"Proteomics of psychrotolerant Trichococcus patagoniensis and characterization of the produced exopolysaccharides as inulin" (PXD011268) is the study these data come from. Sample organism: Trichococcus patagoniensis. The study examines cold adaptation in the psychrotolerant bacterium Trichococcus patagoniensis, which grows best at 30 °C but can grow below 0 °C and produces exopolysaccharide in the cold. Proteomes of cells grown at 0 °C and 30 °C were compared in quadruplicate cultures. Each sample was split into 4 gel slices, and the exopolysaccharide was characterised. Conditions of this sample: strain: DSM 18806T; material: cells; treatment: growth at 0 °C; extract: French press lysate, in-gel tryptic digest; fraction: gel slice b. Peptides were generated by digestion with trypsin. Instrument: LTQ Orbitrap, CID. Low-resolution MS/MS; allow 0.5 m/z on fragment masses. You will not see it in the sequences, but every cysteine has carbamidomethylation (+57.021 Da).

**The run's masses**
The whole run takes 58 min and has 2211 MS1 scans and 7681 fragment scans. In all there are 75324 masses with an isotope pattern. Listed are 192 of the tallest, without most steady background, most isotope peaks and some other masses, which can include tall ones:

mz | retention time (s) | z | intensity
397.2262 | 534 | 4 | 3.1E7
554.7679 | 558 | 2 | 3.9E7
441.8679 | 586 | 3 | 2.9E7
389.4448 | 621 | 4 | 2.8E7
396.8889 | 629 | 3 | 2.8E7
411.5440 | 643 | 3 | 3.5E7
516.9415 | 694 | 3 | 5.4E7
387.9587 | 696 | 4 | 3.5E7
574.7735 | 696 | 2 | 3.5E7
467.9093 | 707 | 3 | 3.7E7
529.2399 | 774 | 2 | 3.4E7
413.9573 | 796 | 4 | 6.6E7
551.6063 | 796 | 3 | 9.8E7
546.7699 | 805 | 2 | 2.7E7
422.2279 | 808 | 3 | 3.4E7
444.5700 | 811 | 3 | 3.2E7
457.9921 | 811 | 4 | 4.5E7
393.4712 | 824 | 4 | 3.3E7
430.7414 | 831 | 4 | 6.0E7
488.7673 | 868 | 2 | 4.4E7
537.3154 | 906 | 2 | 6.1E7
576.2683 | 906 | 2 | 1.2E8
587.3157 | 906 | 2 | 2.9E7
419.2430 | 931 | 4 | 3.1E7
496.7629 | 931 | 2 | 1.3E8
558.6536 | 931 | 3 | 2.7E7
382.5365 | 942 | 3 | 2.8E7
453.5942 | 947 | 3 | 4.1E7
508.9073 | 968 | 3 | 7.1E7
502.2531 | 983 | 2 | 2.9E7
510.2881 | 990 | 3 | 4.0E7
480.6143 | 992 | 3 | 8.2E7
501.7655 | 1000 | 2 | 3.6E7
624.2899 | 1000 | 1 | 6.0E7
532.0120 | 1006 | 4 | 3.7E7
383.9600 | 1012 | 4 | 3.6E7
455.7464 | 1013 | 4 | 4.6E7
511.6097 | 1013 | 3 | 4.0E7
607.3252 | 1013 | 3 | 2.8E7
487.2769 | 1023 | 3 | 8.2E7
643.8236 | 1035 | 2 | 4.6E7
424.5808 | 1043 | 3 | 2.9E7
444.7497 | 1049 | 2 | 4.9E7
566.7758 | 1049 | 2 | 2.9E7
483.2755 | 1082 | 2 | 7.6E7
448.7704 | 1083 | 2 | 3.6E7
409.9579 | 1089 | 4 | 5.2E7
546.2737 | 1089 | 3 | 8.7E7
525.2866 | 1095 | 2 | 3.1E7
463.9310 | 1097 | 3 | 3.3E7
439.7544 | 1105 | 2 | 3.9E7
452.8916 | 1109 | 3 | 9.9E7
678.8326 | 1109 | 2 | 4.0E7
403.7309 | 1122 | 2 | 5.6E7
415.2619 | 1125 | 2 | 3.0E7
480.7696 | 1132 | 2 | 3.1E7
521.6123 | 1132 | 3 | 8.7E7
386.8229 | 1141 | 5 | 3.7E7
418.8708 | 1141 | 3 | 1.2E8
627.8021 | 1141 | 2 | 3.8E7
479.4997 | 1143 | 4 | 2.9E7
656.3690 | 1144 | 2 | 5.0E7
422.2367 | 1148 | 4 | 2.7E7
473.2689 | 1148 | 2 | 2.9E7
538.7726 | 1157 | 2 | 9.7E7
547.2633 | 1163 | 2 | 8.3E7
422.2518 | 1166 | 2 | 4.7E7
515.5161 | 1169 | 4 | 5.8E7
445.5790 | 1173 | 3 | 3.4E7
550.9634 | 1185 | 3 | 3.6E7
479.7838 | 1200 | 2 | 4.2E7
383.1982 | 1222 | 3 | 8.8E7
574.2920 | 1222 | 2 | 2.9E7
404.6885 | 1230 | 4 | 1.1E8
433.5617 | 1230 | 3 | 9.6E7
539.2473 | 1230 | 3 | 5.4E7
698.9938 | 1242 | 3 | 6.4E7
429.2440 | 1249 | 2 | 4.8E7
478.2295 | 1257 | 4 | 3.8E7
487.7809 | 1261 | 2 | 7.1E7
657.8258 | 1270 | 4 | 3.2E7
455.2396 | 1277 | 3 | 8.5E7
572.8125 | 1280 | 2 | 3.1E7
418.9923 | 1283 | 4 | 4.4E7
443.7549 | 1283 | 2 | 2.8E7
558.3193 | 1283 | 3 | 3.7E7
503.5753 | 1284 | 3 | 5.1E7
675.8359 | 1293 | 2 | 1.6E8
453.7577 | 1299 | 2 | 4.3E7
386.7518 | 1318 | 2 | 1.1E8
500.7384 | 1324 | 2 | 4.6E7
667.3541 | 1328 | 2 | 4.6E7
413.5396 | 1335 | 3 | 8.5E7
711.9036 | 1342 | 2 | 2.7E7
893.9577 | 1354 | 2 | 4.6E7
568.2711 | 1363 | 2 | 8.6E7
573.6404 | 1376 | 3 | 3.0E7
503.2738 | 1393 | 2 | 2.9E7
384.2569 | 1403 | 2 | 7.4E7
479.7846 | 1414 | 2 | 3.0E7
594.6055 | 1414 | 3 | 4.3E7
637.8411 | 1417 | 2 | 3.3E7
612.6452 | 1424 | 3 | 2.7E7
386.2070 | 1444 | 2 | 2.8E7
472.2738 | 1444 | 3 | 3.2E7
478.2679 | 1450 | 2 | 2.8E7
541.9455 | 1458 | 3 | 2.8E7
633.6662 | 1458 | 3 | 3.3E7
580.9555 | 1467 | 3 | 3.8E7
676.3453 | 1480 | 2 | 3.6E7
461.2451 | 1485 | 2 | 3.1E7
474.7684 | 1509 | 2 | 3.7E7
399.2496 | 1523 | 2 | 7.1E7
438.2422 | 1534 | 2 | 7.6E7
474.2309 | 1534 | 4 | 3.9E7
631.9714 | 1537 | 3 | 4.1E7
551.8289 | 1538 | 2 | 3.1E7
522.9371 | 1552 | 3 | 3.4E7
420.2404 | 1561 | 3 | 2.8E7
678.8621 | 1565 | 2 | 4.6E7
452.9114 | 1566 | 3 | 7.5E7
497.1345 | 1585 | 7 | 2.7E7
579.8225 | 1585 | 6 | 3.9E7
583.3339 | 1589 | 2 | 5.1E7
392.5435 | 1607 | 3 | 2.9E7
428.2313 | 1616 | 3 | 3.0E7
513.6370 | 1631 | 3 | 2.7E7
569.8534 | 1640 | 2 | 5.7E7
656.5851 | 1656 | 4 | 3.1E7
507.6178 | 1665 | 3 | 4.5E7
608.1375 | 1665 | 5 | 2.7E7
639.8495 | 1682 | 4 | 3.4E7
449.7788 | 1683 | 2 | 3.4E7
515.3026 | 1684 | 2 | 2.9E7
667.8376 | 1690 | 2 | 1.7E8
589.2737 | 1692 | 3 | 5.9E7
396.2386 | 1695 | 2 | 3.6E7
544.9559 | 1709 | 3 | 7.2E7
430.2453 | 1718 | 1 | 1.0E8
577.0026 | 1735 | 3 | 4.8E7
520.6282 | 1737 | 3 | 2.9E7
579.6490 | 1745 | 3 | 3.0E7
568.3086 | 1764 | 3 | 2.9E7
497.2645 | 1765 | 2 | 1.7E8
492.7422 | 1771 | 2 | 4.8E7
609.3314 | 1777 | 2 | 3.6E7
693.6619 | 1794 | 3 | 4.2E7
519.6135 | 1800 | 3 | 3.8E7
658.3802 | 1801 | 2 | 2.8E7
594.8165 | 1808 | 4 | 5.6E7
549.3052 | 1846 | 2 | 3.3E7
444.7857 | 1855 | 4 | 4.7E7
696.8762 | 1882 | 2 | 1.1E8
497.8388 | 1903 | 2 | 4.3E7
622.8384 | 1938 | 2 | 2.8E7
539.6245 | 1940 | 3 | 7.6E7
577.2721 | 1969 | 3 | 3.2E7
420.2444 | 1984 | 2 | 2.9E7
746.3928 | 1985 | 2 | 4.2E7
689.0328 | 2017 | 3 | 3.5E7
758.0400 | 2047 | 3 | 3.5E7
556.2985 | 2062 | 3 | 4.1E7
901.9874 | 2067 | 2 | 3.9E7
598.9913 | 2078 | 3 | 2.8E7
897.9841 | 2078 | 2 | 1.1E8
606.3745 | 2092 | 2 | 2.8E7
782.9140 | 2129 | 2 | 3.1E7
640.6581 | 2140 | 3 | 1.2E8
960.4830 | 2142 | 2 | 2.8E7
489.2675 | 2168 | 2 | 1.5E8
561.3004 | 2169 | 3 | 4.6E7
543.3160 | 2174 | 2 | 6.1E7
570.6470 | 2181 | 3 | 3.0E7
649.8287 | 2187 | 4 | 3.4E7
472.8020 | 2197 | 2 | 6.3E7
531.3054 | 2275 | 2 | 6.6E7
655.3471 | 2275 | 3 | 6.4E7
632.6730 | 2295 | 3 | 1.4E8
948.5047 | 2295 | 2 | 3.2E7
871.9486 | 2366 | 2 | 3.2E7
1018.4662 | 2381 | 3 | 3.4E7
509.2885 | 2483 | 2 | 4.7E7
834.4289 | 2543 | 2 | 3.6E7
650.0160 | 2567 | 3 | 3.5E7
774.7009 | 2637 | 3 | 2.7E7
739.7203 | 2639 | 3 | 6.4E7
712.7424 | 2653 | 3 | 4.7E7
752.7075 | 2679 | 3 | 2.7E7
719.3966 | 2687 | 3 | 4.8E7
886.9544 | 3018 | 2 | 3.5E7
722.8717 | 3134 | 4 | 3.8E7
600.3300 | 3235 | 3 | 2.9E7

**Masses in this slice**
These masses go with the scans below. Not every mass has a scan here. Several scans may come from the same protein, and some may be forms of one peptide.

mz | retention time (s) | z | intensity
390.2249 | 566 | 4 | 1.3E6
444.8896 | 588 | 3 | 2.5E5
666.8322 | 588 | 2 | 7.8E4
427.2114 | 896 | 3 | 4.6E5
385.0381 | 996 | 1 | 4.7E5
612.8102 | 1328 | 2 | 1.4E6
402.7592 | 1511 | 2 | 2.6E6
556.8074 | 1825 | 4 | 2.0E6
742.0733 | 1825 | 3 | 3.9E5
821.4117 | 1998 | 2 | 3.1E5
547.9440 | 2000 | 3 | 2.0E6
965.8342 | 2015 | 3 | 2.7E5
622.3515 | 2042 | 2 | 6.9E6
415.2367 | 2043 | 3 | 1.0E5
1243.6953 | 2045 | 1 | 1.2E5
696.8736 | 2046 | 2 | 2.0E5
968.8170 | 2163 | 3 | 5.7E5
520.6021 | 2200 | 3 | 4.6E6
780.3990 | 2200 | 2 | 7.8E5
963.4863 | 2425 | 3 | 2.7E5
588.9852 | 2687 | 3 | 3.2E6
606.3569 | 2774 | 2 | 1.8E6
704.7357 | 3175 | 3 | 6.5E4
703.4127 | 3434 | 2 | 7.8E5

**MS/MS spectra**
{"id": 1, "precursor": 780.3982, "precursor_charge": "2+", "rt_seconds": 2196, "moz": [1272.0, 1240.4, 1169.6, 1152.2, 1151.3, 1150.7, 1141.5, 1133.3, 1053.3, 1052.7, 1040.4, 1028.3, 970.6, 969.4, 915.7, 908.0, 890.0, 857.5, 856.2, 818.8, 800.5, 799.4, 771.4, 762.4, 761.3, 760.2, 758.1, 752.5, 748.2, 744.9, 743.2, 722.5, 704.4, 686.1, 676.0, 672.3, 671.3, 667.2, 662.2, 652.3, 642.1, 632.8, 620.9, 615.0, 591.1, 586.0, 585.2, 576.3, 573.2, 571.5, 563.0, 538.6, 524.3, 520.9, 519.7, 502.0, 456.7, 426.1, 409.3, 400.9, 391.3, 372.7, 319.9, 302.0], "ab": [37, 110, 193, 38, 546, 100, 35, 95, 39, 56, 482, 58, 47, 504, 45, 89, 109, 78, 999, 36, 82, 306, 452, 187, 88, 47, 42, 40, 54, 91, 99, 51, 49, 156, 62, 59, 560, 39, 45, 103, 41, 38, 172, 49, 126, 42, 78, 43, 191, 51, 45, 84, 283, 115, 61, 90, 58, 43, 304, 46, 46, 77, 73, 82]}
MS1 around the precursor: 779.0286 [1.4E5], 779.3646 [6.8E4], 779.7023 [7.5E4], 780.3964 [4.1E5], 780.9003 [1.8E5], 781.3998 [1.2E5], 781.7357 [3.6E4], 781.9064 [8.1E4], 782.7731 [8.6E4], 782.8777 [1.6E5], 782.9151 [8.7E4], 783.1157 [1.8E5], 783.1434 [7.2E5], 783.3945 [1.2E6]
Fragment annotation: 856.2 is y7; 671.3 is y12²⁺; 1151.3 is b11; 969.4 is y8; 1040.4 is y9; 771.4 is prec-H2O²⁺; 799.4 is y6; 409.3 is y3; 524.3 is y4; 1169.6 is y10; 573.2 is b6-H2O; 620.9 is y11²⁺; 686.1 is b7-H2O; 591.1 is b6; 520.9 is y9²⁺; 1240.4 is y11; 652.3 is y5; 743.2 is b8-H2O; 1133.3 is b11-H2O; 744.9 is y13²⁺; 502.0 is b5-H2O; 761.3 is b8; 800.5 is y6 13C; 302.0 is b3-H2O; 585.2 is y10²⁺; 319.9 is b3; 704.4 is b7; 970.6 is y8 13C; 1152.2 is b11 13C
Leading candidate: AFTAEALGFKDFSR [firm]
From: Argininosuccinate lyase (argH, A0A2T5IPF2)

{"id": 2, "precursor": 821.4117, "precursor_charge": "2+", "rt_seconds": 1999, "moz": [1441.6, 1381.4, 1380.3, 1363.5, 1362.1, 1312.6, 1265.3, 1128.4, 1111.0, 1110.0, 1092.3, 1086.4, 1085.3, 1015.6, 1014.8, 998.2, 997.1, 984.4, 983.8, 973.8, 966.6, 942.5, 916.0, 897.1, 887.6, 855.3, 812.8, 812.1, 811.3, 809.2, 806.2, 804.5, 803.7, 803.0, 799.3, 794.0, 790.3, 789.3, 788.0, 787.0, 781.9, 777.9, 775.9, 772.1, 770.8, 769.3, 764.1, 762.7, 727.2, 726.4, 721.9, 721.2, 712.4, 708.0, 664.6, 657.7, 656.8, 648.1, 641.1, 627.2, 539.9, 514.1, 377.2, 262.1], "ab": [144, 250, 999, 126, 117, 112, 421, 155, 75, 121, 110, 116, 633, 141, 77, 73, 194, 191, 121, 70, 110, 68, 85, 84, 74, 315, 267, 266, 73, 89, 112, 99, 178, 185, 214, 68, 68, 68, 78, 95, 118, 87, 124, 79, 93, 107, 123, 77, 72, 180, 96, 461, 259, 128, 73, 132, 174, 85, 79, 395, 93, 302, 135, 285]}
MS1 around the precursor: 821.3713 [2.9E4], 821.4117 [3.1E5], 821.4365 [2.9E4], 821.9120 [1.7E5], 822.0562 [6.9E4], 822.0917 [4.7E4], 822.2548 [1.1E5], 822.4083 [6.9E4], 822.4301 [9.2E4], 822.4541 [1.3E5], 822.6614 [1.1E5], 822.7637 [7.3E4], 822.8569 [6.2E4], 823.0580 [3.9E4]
Fragment annotation: 1380.3 is b12; 1085.3 is y9; 721.2 is y12²⁺; 1265.3 is b11; 627.2 is y5; 855.3 is y7; 514.1 is y4; 262.1 is y2; 812.1 is prec-H2O²⁺; 712.4 is y12-H2O²⁺; 1381.4 is b12 13C; 984.4 is y8; 726.4 is y6; 656.8 is y11²⁺; 1128.4 is b10; 1441.6 is y12; 1015.6 is b9; 377.2 is y3; 1363.5 is b12-NH3; 1086.4 is y9 13C; 1312.6 is y11; 769.3 is b7-H2O; 770.8 is y13²⁺; 641.1 is b6-NH3; 727.2 is y6 13C
Leading candidate: TVENLTEEVLHDSR [firm]
From: site-specific DNA-methyltransferase (adenine-specific) (C8U37_11131, A0A2T5IJE4)

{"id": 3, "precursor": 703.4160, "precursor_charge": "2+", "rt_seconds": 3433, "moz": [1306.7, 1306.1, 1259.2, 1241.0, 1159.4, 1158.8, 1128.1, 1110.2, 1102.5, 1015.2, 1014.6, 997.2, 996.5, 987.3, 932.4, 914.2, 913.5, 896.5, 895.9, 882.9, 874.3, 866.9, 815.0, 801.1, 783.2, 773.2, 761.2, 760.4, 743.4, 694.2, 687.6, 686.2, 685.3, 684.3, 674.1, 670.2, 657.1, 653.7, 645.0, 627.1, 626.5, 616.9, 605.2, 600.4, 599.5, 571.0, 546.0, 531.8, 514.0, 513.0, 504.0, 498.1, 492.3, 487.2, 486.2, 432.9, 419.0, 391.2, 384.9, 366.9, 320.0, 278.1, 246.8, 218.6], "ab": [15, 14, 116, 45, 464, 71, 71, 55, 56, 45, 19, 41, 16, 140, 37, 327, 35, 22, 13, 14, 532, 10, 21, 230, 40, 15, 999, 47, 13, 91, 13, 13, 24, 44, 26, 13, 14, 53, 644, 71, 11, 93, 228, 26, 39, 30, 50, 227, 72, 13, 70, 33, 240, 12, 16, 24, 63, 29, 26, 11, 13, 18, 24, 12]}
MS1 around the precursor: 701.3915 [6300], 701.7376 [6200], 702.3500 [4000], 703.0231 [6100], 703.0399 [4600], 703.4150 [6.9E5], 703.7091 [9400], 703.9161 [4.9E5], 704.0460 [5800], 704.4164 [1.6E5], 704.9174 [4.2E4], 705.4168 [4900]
Fragment annotation: 761.2 is y7; 645.0 is b6; 874.3 is y8; 1159.4 is y11; 914.2 is b9; 492.3 is y4; 801.1 is b8; 605.2 is y5; 531.8 is b5; 987.3 is y9; 694.2 is prec-H2O²⁺; 514.0 is b5-H2O; 627.1 is b6-H2O; 504.0 is a5; 419.0 is b4; 1102.5 is y10; 653.7 is y12²⁺; 1015.2 is b10; 684.3 is b7-H2O; 997.2 is b10-H2O; 783.2 is b8-H2O; 674.1 is a7; 685.3 is b7-H2O 13C; 246.8 is b2
Leading candidate: VFGDLIGVLTLMK [firm]
From: Argininosuccinate lyase (argH, A0A2T5IPF2)

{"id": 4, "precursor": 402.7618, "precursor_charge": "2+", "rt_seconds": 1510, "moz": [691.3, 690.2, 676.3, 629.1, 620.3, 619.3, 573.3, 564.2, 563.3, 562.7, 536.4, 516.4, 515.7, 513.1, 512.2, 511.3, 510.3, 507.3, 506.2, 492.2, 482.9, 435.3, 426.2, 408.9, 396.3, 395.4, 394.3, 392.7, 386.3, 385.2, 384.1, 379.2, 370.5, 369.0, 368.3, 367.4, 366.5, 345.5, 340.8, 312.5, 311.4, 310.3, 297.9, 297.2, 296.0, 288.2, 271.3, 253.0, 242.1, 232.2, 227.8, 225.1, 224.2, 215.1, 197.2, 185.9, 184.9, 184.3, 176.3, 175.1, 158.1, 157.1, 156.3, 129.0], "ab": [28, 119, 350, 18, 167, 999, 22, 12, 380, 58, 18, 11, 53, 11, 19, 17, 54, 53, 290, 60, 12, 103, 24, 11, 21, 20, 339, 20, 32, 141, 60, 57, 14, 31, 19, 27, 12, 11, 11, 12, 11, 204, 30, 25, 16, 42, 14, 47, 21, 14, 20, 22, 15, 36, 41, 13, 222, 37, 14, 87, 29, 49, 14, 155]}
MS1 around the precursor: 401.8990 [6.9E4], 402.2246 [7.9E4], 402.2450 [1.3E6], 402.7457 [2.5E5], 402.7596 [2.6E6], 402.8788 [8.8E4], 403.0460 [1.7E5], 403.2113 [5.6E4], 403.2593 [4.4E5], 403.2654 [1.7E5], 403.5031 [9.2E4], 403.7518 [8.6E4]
Fragment annotation: 563.3 is y5; 676.3 is y6; 175.1 is y1; 492.2 is y4; 379.2 is y3; 157.1 is y1-H2O; 215.1 is y2-NH3; 426.2 is b4; 225.1 is b2-NH3; 573.3 is b5; 242.1 is b2; 564.2 is y5 13C
Leading candidate: KIAIFGR [firm]
From: Ribonuclease J (rnj, A0A2T5IRA8)

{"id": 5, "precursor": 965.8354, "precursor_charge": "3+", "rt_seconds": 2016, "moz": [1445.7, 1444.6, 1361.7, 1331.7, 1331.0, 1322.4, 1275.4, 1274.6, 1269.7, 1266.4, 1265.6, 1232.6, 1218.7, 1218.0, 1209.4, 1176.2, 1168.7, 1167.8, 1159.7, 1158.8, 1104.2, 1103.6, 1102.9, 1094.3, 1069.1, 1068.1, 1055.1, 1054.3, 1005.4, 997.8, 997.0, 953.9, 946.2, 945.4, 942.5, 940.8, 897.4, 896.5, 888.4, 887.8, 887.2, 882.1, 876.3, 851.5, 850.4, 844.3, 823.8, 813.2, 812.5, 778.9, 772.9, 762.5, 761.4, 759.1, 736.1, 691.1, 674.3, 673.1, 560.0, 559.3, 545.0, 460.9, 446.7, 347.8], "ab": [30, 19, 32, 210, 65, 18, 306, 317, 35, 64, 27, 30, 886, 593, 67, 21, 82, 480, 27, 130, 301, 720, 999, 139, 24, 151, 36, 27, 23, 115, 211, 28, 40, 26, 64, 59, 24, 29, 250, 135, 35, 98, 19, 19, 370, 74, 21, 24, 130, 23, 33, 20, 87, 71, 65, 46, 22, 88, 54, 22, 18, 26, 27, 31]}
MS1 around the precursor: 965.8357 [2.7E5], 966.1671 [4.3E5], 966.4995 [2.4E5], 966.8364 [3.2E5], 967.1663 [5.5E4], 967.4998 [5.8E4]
Fragment annotation: 1102.9 is y10; 1218.0 is y11; 1167.8 is b23-H2O²⁺; 887.8 is y17²⁺; 844.3 is y16²⁺
Leading candidate: LYKVSNGAGTMSVSLVADENPFAQGALR [tentative]
From: Gelsolin (GSN, Q3SX14, Bos taurus), a common contaminant, if the peptide is right

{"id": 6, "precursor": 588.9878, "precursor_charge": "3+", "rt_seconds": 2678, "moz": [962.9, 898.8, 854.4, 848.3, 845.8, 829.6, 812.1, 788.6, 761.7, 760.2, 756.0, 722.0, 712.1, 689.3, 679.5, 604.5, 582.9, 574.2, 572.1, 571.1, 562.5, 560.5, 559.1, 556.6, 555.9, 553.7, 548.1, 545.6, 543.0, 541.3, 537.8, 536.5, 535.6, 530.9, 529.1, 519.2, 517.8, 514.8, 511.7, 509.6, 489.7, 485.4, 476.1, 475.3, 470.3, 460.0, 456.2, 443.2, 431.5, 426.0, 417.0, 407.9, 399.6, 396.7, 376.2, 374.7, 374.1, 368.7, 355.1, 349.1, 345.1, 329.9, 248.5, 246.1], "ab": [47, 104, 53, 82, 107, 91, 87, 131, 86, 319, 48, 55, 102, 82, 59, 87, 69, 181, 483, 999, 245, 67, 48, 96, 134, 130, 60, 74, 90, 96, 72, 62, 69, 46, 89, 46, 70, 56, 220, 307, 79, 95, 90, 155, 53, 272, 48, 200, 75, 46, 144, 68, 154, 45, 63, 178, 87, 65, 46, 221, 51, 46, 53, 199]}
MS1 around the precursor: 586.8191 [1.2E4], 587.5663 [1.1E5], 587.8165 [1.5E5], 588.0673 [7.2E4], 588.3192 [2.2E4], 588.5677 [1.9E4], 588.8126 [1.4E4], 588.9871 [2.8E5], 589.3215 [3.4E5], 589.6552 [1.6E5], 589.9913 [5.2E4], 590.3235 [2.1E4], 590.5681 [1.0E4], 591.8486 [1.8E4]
Fragment annotation: none made
Leading candidate: no confident match

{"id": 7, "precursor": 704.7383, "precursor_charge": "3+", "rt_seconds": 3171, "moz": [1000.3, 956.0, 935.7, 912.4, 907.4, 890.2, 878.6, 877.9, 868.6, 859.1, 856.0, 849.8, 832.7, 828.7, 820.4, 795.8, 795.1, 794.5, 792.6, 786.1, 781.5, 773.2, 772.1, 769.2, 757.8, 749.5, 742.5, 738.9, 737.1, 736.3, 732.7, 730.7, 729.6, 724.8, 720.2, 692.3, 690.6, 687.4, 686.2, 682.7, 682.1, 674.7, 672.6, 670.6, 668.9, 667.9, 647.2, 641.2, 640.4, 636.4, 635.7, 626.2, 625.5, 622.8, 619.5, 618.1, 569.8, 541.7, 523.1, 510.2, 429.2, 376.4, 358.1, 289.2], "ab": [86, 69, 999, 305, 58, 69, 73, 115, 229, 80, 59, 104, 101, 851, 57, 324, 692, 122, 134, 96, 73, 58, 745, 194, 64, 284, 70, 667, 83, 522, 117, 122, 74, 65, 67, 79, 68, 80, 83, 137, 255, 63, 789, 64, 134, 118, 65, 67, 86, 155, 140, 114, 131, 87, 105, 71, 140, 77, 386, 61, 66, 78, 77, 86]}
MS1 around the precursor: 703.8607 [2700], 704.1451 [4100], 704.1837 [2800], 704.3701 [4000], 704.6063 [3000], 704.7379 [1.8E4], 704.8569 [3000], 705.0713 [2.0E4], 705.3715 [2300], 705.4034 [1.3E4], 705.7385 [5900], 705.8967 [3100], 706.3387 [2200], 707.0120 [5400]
Fragment annotation: 935.7 is y17²⁺; 828.7 is y15²⁺; 672.6 is y12²⁺; 772.1 is y14²⁺; 795.1 is b14²⁺; 738.9 is b13²⁺; 736.3 is y13²⁺; 523.1 is y5; 912.4 is b16²⁺; 749.5 is y7; 769.2 is b7; 636.4 is y6; 682.7 is b12²⁺; 877.9 is y16²⁺; 626.2 is b11²⁺; 1000.3 is y18²⁺; 289.2 is y3
Leading candidate: LEDVLAQPIDRILLFSGGR [firm]
From: Energy-coupling factor transport system ATP-binding protein (C8U37_1058, A0A2T5IMR6)

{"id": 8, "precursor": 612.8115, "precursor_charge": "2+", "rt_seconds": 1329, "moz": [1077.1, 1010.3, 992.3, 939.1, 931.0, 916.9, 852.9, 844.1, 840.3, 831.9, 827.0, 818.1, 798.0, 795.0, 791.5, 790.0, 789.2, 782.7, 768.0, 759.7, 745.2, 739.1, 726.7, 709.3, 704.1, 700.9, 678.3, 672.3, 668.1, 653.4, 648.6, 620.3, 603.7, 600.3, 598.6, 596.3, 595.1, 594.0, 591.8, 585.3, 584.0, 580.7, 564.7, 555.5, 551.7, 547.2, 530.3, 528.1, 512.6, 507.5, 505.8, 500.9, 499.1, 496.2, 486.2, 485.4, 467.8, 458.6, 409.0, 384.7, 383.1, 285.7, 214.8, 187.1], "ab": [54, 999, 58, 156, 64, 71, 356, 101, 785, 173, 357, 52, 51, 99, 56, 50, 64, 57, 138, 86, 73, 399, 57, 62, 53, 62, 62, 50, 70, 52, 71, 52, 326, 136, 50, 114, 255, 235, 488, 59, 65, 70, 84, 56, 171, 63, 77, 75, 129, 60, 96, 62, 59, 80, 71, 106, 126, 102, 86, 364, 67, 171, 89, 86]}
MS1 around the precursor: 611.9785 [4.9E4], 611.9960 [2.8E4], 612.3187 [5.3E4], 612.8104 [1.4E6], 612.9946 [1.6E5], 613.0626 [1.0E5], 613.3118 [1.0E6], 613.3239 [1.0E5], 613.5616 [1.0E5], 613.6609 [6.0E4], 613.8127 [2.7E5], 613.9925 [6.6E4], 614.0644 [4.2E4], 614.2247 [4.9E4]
Fragment annotation: 1010.3 is y10; 840.3 is y8; 739.1 is y7; 603.7 is prec-H2O²⁺; 285.7 is b3; 939.1 is y9; 505.8 is y10²⁺; 214.8 is b2; 409.0 is y3; 745.2 is b8; 992.3 is y10-H2O; 798.0 is b9-H2O
Leading candidate: TIAVTGDSADFK [firm]
From: site-specific DNA-methyltransferase (adenine-specific) (C8U37_11131, A0A2T5IJE4)

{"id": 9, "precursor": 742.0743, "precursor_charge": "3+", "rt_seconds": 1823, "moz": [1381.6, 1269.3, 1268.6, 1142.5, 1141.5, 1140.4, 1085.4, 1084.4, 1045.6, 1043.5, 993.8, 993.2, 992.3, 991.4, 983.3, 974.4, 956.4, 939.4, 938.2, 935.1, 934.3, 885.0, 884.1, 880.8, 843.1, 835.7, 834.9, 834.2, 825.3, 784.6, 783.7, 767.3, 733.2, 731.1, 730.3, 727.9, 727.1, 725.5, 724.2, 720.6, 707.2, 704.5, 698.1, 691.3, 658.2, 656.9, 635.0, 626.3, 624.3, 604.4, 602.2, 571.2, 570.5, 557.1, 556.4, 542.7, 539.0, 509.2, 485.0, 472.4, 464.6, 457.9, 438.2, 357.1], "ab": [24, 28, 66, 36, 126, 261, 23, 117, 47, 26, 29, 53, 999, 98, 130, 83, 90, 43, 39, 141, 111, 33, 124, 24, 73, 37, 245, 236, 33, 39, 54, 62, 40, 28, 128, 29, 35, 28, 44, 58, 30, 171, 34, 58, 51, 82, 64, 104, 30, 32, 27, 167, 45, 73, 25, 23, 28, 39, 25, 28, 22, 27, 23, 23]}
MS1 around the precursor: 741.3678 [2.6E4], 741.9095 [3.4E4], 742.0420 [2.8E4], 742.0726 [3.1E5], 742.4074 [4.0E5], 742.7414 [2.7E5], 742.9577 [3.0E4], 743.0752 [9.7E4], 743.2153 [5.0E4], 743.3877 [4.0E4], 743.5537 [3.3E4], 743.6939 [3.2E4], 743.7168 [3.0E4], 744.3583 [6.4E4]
Fragment annotation: 992.3 is y17²⁺; 1140.4 is y9; 834.9 is y14²⁺; 704.5 is y18³⁺; 571.2 is y9²⁺; 983.3 is y17-H2O²⁺ or y17-NH3²⁺; 1141.5 is y9 13C; 884.1 is y15²⁺; 1084.4 is b10; 934.3 is y16²⁺; 956.4 is b9; 557.1 is b5; 843.1 is b8; 1268.6 is y10; 767.3 is y6; 691.3 is y11²⁺; 783.7 is y13²⁺; 658.2 is b6; 1043.5 is y8; 1381.6 is y11; 357.1 is b3; 1085.4 is b10 13C; 542.7 is b10²⁺
Leading candidate: LKDTVTNAIQPYLYEKTAR [firm]
From: Ribonuclease J (rnj, A0A2T5IRA8)

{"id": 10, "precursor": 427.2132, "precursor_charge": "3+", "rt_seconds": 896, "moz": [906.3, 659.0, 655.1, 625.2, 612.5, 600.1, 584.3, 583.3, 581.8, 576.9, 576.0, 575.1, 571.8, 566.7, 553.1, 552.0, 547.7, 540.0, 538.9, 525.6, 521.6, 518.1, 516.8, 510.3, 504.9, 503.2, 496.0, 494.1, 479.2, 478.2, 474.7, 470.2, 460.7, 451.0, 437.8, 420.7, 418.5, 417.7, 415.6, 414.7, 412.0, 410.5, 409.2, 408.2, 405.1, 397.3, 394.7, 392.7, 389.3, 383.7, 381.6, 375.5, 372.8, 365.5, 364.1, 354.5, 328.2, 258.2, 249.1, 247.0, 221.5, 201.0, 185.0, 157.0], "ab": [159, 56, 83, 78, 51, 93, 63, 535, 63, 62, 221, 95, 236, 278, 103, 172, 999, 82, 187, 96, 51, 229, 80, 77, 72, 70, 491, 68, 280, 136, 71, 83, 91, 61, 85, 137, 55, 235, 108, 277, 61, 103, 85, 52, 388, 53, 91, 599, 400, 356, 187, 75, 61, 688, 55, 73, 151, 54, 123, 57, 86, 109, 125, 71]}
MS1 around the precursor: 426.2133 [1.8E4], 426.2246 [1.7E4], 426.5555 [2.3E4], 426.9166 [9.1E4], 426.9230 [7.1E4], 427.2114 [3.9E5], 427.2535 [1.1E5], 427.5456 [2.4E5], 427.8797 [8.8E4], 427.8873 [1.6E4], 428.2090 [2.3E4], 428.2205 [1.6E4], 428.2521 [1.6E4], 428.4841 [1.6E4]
Fragment annotation: 547.7 is y9²⁺; 365.5 is y9³⁺; 518.1 is b5 or y4; 576.0 is y10²⁺; 381.6 is y6²⁺ or b7²⁺; 258.2 is b3
Leading candidate: EGAIFDEKKQD [good]
From: Para-aminobenzoate synthetase component 2 (C8U37_12433, A0A2T5IBB3)

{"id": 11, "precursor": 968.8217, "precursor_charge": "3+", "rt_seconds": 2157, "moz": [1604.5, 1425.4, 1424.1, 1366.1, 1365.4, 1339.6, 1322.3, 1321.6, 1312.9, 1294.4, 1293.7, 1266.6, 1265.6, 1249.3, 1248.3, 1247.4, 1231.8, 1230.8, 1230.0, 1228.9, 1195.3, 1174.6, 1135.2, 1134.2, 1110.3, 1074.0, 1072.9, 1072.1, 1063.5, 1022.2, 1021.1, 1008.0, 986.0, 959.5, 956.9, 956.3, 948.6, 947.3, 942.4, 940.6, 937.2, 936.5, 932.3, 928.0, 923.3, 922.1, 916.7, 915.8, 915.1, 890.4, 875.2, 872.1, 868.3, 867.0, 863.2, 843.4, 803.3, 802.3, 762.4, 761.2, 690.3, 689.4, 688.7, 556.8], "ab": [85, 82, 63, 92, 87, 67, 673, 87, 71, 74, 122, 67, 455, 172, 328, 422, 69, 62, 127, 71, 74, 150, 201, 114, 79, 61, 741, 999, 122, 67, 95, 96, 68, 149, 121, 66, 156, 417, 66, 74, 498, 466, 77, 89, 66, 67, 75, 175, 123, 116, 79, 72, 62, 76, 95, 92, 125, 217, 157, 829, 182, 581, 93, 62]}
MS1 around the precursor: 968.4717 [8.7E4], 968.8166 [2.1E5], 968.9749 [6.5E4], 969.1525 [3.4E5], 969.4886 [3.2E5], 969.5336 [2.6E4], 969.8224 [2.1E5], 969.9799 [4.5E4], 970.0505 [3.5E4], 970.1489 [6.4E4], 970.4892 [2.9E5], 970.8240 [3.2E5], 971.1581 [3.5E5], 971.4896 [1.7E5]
Fragment annotation: 1072.1 is b20²⁺; 761.2 is y7; 1322.3 is b25²⁺; 689.4 is y19³⁺; 1265.6 is b24²⁺; 947.3 is y9; 915.8 is b17²⁺; 762.4 is y7 13C; 1174.6 is y22²⁺; 1230.0 is b23²⁺; 1293.7 is b12; 1063.5 is b20-H2O²⁺; 890.4 is y8; 1008.0 is b19²⁺; 1366.1 is b26²⁺; 843.4 is b15²⁺; 872.1 is b16²⁺
Leading candidate: ELNSLPADKVLIMCTGSQGEPM[+15.9949]AALSR [firm]
From: Ribonuclease J (rnj, A0A2T5IRA8)

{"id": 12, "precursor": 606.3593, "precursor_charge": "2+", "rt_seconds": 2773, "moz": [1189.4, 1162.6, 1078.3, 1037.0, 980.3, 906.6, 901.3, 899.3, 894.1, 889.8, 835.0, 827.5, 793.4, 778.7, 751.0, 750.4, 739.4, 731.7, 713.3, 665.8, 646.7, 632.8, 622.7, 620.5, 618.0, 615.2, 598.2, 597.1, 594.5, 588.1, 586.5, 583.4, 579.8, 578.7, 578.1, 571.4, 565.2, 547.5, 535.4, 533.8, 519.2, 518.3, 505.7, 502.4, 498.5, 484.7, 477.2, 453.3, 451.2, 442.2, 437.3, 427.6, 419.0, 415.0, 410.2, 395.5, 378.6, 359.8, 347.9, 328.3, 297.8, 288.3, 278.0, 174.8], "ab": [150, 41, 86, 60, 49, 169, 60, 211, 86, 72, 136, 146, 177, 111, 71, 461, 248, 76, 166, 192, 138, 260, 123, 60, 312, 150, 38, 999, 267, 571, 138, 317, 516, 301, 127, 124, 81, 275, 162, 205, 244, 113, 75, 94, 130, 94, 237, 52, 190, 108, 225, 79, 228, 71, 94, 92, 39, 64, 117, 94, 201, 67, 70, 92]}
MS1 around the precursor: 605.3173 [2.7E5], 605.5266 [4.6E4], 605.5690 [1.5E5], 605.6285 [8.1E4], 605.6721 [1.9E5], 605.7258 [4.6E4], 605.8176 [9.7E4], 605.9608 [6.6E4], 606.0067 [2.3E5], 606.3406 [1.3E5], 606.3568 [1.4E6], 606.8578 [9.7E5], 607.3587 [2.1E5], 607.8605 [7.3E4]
Fragment annotation: 419.0 is y4; 793.4 is b7; 615.2 is y6; 174.8 is y2
Leading candidate: RPMIVPVIMGV [firm]
From: Ribonuclease J (rnj, A0A2T5IRA8)

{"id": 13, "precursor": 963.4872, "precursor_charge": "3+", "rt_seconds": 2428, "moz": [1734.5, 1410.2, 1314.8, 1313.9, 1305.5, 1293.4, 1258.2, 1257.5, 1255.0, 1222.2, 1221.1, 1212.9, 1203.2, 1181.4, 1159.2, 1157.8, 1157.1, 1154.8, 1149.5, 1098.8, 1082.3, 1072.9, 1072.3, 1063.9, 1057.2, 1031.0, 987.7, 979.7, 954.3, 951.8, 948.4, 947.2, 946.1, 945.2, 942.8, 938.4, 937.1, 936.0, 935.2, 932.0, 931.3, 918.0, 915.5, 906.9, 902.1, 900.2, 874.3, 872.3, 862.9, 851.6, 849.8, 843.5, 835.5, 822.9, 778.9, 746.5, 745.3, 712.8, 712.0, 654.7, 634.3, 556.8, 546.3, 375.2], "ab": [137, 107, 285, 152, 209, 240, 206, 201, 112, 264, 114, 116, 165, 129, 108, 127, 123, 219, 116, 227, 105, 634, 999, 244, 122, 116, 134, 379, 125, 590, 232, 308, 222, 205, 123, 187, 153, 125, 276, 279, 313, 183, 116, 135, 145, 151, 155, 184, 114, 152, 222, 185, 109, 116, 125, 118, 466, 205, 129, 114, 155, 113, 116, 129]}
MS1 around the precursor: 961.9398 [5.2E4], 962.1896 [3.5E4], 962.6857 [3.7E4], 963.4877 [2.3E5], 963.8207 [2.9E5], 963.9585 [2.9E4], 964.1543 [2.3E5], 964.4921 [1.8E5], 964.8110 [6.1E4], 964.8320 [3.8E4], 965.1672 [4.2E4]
Relative to scan 11, this peptide measures about 16.00 Da lighter. Shared peaks include scan 11's b12, b15²⁺, b16²⁺, b17²⁺ and b20²⁺. Moved by the same mass, divided by the ion's charge: scan 11's b23²⁺ to 1222.2, b25²⁺ to 1313.9, y7 to 745.3, y8 to 874.3, y9 to 931.3.
Fragment annotation: 1072.3 is b20²⁺; 951.8 is y18-H2O²⁺; 745.3 is y7; 979.7 is b18²⁺; 931.3 is y9; 1222.2 is b23²⁺; 1293.4 is b12; 712.8 is b13²⁺; 1257.5 is b24²⁺ or y24-H2O²⁺; 843.5 is b15²⁺; 872.3 is b16²⁺; 1203.2 is y12; 874.3 is y8; 1313.9 is b25²⁺; 375.2 is y3; 746.5 is y7 13C; 915.5 is b17²⁺; 862.9 is b16-H2O²⁺; 1082.3 is y20²⁺
Leading candidate: ELNSLPADKVLIMCTGSQGEPMAALSR [firm]
From: Ribonuclease J (rnj, A0A2T5IRA8)

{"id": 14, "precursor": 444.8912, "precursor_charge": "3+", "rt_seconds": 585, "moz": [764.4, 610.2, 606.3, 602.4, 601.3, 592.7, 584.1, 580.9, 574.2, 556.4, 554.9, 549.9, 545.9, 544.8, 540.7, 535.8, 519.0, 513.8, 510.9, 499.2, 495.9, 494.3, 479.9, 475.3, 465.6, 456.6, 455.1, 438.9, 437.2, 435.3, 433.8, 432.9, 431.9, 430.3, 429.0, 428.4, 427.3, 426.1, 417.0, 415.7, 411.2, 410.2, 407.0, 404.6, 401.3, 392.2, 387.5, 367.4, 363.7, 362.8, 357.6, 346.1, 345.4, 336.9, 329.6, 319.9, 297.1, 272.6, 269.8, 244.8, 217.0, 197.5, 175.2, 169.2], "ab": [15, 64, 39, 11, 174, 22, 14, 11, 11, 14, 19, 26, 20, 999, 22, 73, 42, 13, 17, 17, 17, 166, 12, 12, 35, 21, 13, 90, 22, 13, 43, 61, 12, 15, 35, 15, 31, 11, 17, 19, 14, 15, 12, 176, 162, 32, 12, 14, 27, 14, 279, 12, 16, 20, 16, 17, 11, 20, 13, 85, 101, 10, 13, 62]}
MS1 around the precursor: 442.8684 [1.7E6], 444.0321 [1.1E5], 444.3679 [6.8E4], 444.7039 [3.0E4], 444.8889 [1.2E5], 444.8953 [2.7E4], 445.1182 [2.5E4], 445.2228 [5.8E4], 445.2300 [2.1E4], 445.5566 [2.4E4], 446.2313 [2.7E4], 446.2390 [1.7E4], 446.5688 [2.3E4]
Fragment annotation: 544.8 is y10²⁺; 357.6 is y10-H2O³⁺; 601.3 is y11-H2O²⁺; 494.3 is y9²⁺; 401.3 is y7²⁺; 217.0 is a2; 438.9 is prec-H2O³⁺; 610.2 is y11²⁺; 272.6 is y5²⁺; 336.9 is y6²⁺
Leading candidate: LMTGEEKPQSGR [firm]
From: Energy-coupling factor transport system ATP-binding protein (C8U37_1058, A0A2T5IMR6)

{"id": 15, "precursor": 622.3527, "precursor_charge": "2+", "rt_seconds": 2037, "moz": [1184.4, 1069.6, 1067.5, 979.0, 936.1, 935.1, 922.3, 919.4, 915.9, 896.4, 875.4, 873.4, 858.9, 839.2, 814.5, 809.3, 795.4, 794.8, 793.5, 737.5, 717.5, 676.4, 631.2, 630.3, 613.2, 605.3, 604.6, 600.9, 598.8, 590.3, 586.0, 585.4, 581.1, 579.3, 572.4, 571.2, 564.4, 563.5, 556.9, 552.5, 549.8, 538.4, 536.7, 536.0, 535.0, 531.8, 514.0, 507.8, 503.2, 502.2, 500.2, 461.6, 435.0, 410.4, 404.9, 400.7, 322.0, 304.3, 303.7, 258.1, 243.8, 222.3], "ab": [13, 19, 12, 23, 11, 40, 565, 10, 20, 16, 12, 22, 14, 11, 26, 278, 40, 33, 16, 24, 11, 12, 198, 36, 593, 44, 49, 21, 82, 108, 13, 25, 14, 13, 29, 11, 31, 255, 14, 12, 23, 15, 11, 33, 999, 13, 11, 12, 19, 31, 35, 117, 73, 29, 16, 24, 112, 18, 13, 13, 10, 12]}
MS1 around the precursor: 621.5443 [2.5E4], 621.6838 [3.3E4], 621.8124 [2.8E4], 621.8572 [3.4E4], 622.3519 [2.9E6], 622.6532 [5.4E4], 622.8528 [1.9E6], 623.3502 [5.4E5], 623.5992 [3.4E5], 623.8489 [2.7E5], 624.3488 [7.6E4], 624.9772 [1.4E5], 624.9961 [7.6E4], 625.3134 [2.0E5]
Fragment annotation: 535.0 is b9²⁺; 922.3 is b8; 809.3 is b7; 563.5 is b10²⁺; 631.2 is y6; 461.6 is b8²⁺; 322.0 is y3; 435.0 is y4
Leading candidate: RPM[+15.9949]IVPVIM[+15.9949]GV [firm]
From: Ribonuclease J (rnj, A0A2T5IRA8)

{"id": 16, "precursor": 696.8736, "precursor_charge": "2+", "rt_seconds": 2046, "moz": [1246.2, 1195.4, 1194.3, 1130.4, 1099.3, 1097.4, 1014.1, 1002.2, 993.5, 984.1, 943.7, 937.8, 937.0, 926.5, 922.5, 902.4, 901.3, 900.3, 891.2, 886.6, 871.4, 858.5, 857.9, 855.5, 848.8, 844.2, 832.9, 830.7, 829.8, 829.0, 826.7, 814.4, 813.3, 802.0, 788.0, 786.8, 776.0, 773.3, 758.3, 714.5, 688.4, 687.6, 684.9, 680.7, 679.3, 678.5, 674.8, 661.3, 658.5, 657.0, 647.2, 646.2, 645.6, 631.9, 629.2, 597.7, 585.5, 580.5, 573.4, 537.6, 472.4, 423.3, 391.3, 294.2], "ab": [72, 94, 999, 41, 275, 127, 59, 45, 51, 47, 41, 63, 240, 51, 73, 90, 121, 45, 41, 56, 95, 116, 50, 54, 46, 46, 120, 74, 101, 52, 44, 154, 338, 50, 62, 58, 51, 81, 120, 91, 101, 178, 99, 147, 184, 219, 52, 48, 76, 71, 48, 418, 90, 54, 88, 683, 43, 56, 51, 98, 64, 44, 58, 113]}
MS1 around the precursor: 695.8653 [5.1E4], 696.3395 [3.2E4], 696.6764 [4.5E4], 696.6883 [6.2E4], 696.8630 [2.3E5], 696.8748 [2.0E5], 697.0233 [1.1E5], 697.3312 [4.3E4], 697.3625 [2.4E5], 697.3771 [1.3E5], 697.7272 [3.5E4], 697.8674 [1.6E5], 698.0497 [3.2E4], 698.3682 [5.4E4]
Fragment annotation: 1194.3 is y11; 597.7 is y11²⁺; 646.2 is y12²⁺; 813.3 is y7; 1099.3 is b11; 687.6 is prec-H2O²⁺; 814.4 is y7 13C; 1097.4 is y10; 294.2 is y2; 1195.4 is y11 13C; 926.5 is y8; 661.3 is b7-H2O
Leading candidate: TPPGNIVFTGDFK [good]
From: Ribonuclease J (rnj, A0A2T5IRA8)

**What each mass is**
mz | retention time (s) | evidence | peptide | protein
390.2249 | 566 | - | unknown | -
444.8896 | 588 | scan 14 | LMTGEEKPQSGR | Energy-coupling factor transport system ATP-binding protein (A0A2T5IMR6)
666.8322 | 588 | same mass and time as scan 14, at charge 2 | LMTGEEKPQSGR | Energy-coupling factor transport system ATP-binding protein (A0A2T5IMR6)
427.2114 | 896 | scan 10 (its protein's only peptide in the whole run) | EGAIFDEKKQD | Para-aminobenzoate synthetase component 2 (A0A2T5IBB3) (rests on one peptide)
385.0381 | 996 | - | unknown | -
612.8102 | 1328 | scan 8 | TIAVTGDSADFK | site-specific DNA-methyltransferase (adenine-specific) (A0A2T5IJE4)
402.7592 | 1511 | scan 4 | KIAIFGR | rnj
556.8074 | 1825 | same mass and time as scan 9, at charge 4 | LKDTVTNAIQPYLYEKTAR | rnj
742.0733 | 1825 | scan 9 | LKDTVTNAIQPYLYEKTAR | rnj
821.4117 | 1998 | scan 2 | TVENLTEEVLHDSR | site-specific DNA-methyltransferase (adenine-specific) (A0A2T5IJE4)
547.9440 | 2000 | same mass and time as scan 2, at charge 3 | TVENLTEEVLHDSR | site-specific DNA-methyltransferase (adenine-specific) (A0A2T5IJE4)
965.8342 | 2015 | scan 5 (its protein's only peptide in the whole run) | LYKVSNGAGTMSVSLVADENPFAQGALR (only a guess) | GSN of Bos taurus, a contaminant, if the peptide is right (rests on one peptide)
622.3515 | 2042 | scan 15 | RPM[+15.9949]IVPVIM[+15.9949]GV | rnj
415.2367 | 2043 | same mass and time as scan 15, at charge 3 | RPM[+15.9949]IVPVIM[+15.9949]GV | rnj
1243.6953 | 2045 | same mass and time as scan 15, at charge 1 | RPM[+15.9949]IVPVIM[+15.9949]GV | rnj
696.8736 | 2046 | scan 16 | TPPGNIVFTGDFK | rnj
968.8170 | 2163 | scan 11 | ELNSLPADKVLIMCTGSQGEPM[+15.9949]AALSR | rnj
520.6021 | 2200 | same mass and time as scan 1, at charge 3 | AFTAEALGFKDFSR | argH
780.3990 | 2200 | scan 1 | AFTAEALGFKDFSR | argH
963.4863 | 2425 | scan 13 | ELNSLPADKVLIMCTGSQGEPMAALSR | rnj
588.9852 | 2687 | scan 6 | unknown | -
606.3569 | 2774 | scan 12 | RPMIVPVIMGV | rnj
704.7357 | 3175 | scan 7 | LEDVLAQPIDRILLFSGGR | Energy-coupling factor transport system ATP-binding protein (A0A2T5IMR6)
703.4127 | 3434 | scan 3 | VFGDLIGVLTLMK | argH

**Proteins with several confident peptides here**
- Scans 1 and 3: 2 peptides of Argininosuccinate lyase (argH, A0A2T5IPF2). These scans cover residues 210-223 and 299-311 of its 463 residues.
- Scans 2 and 8: 2 peptides of site-specific DNA-methyltransferase (adenine-specific) (C8U37_11131, A0A2T5IJE4). These scans cover residues 122-133 and 538-551 of its 858 residues.
- Scans 4, 9, 11, 12, 13, 15 and 16: 5 peptides of Ribonuclease J (rnj, A0A2T5IRA8). These scans cover residues 155-167, 253-259, 286-312 and 529-558 of its 558 residues.
- Scans 7 and 14: 2 peptides of Energy-coupling factor transport system ATP-binding protein (C8U37_1058, A0A2T5IMR6). These scans cover residues 204-222 and 346-357 of its 567 residues.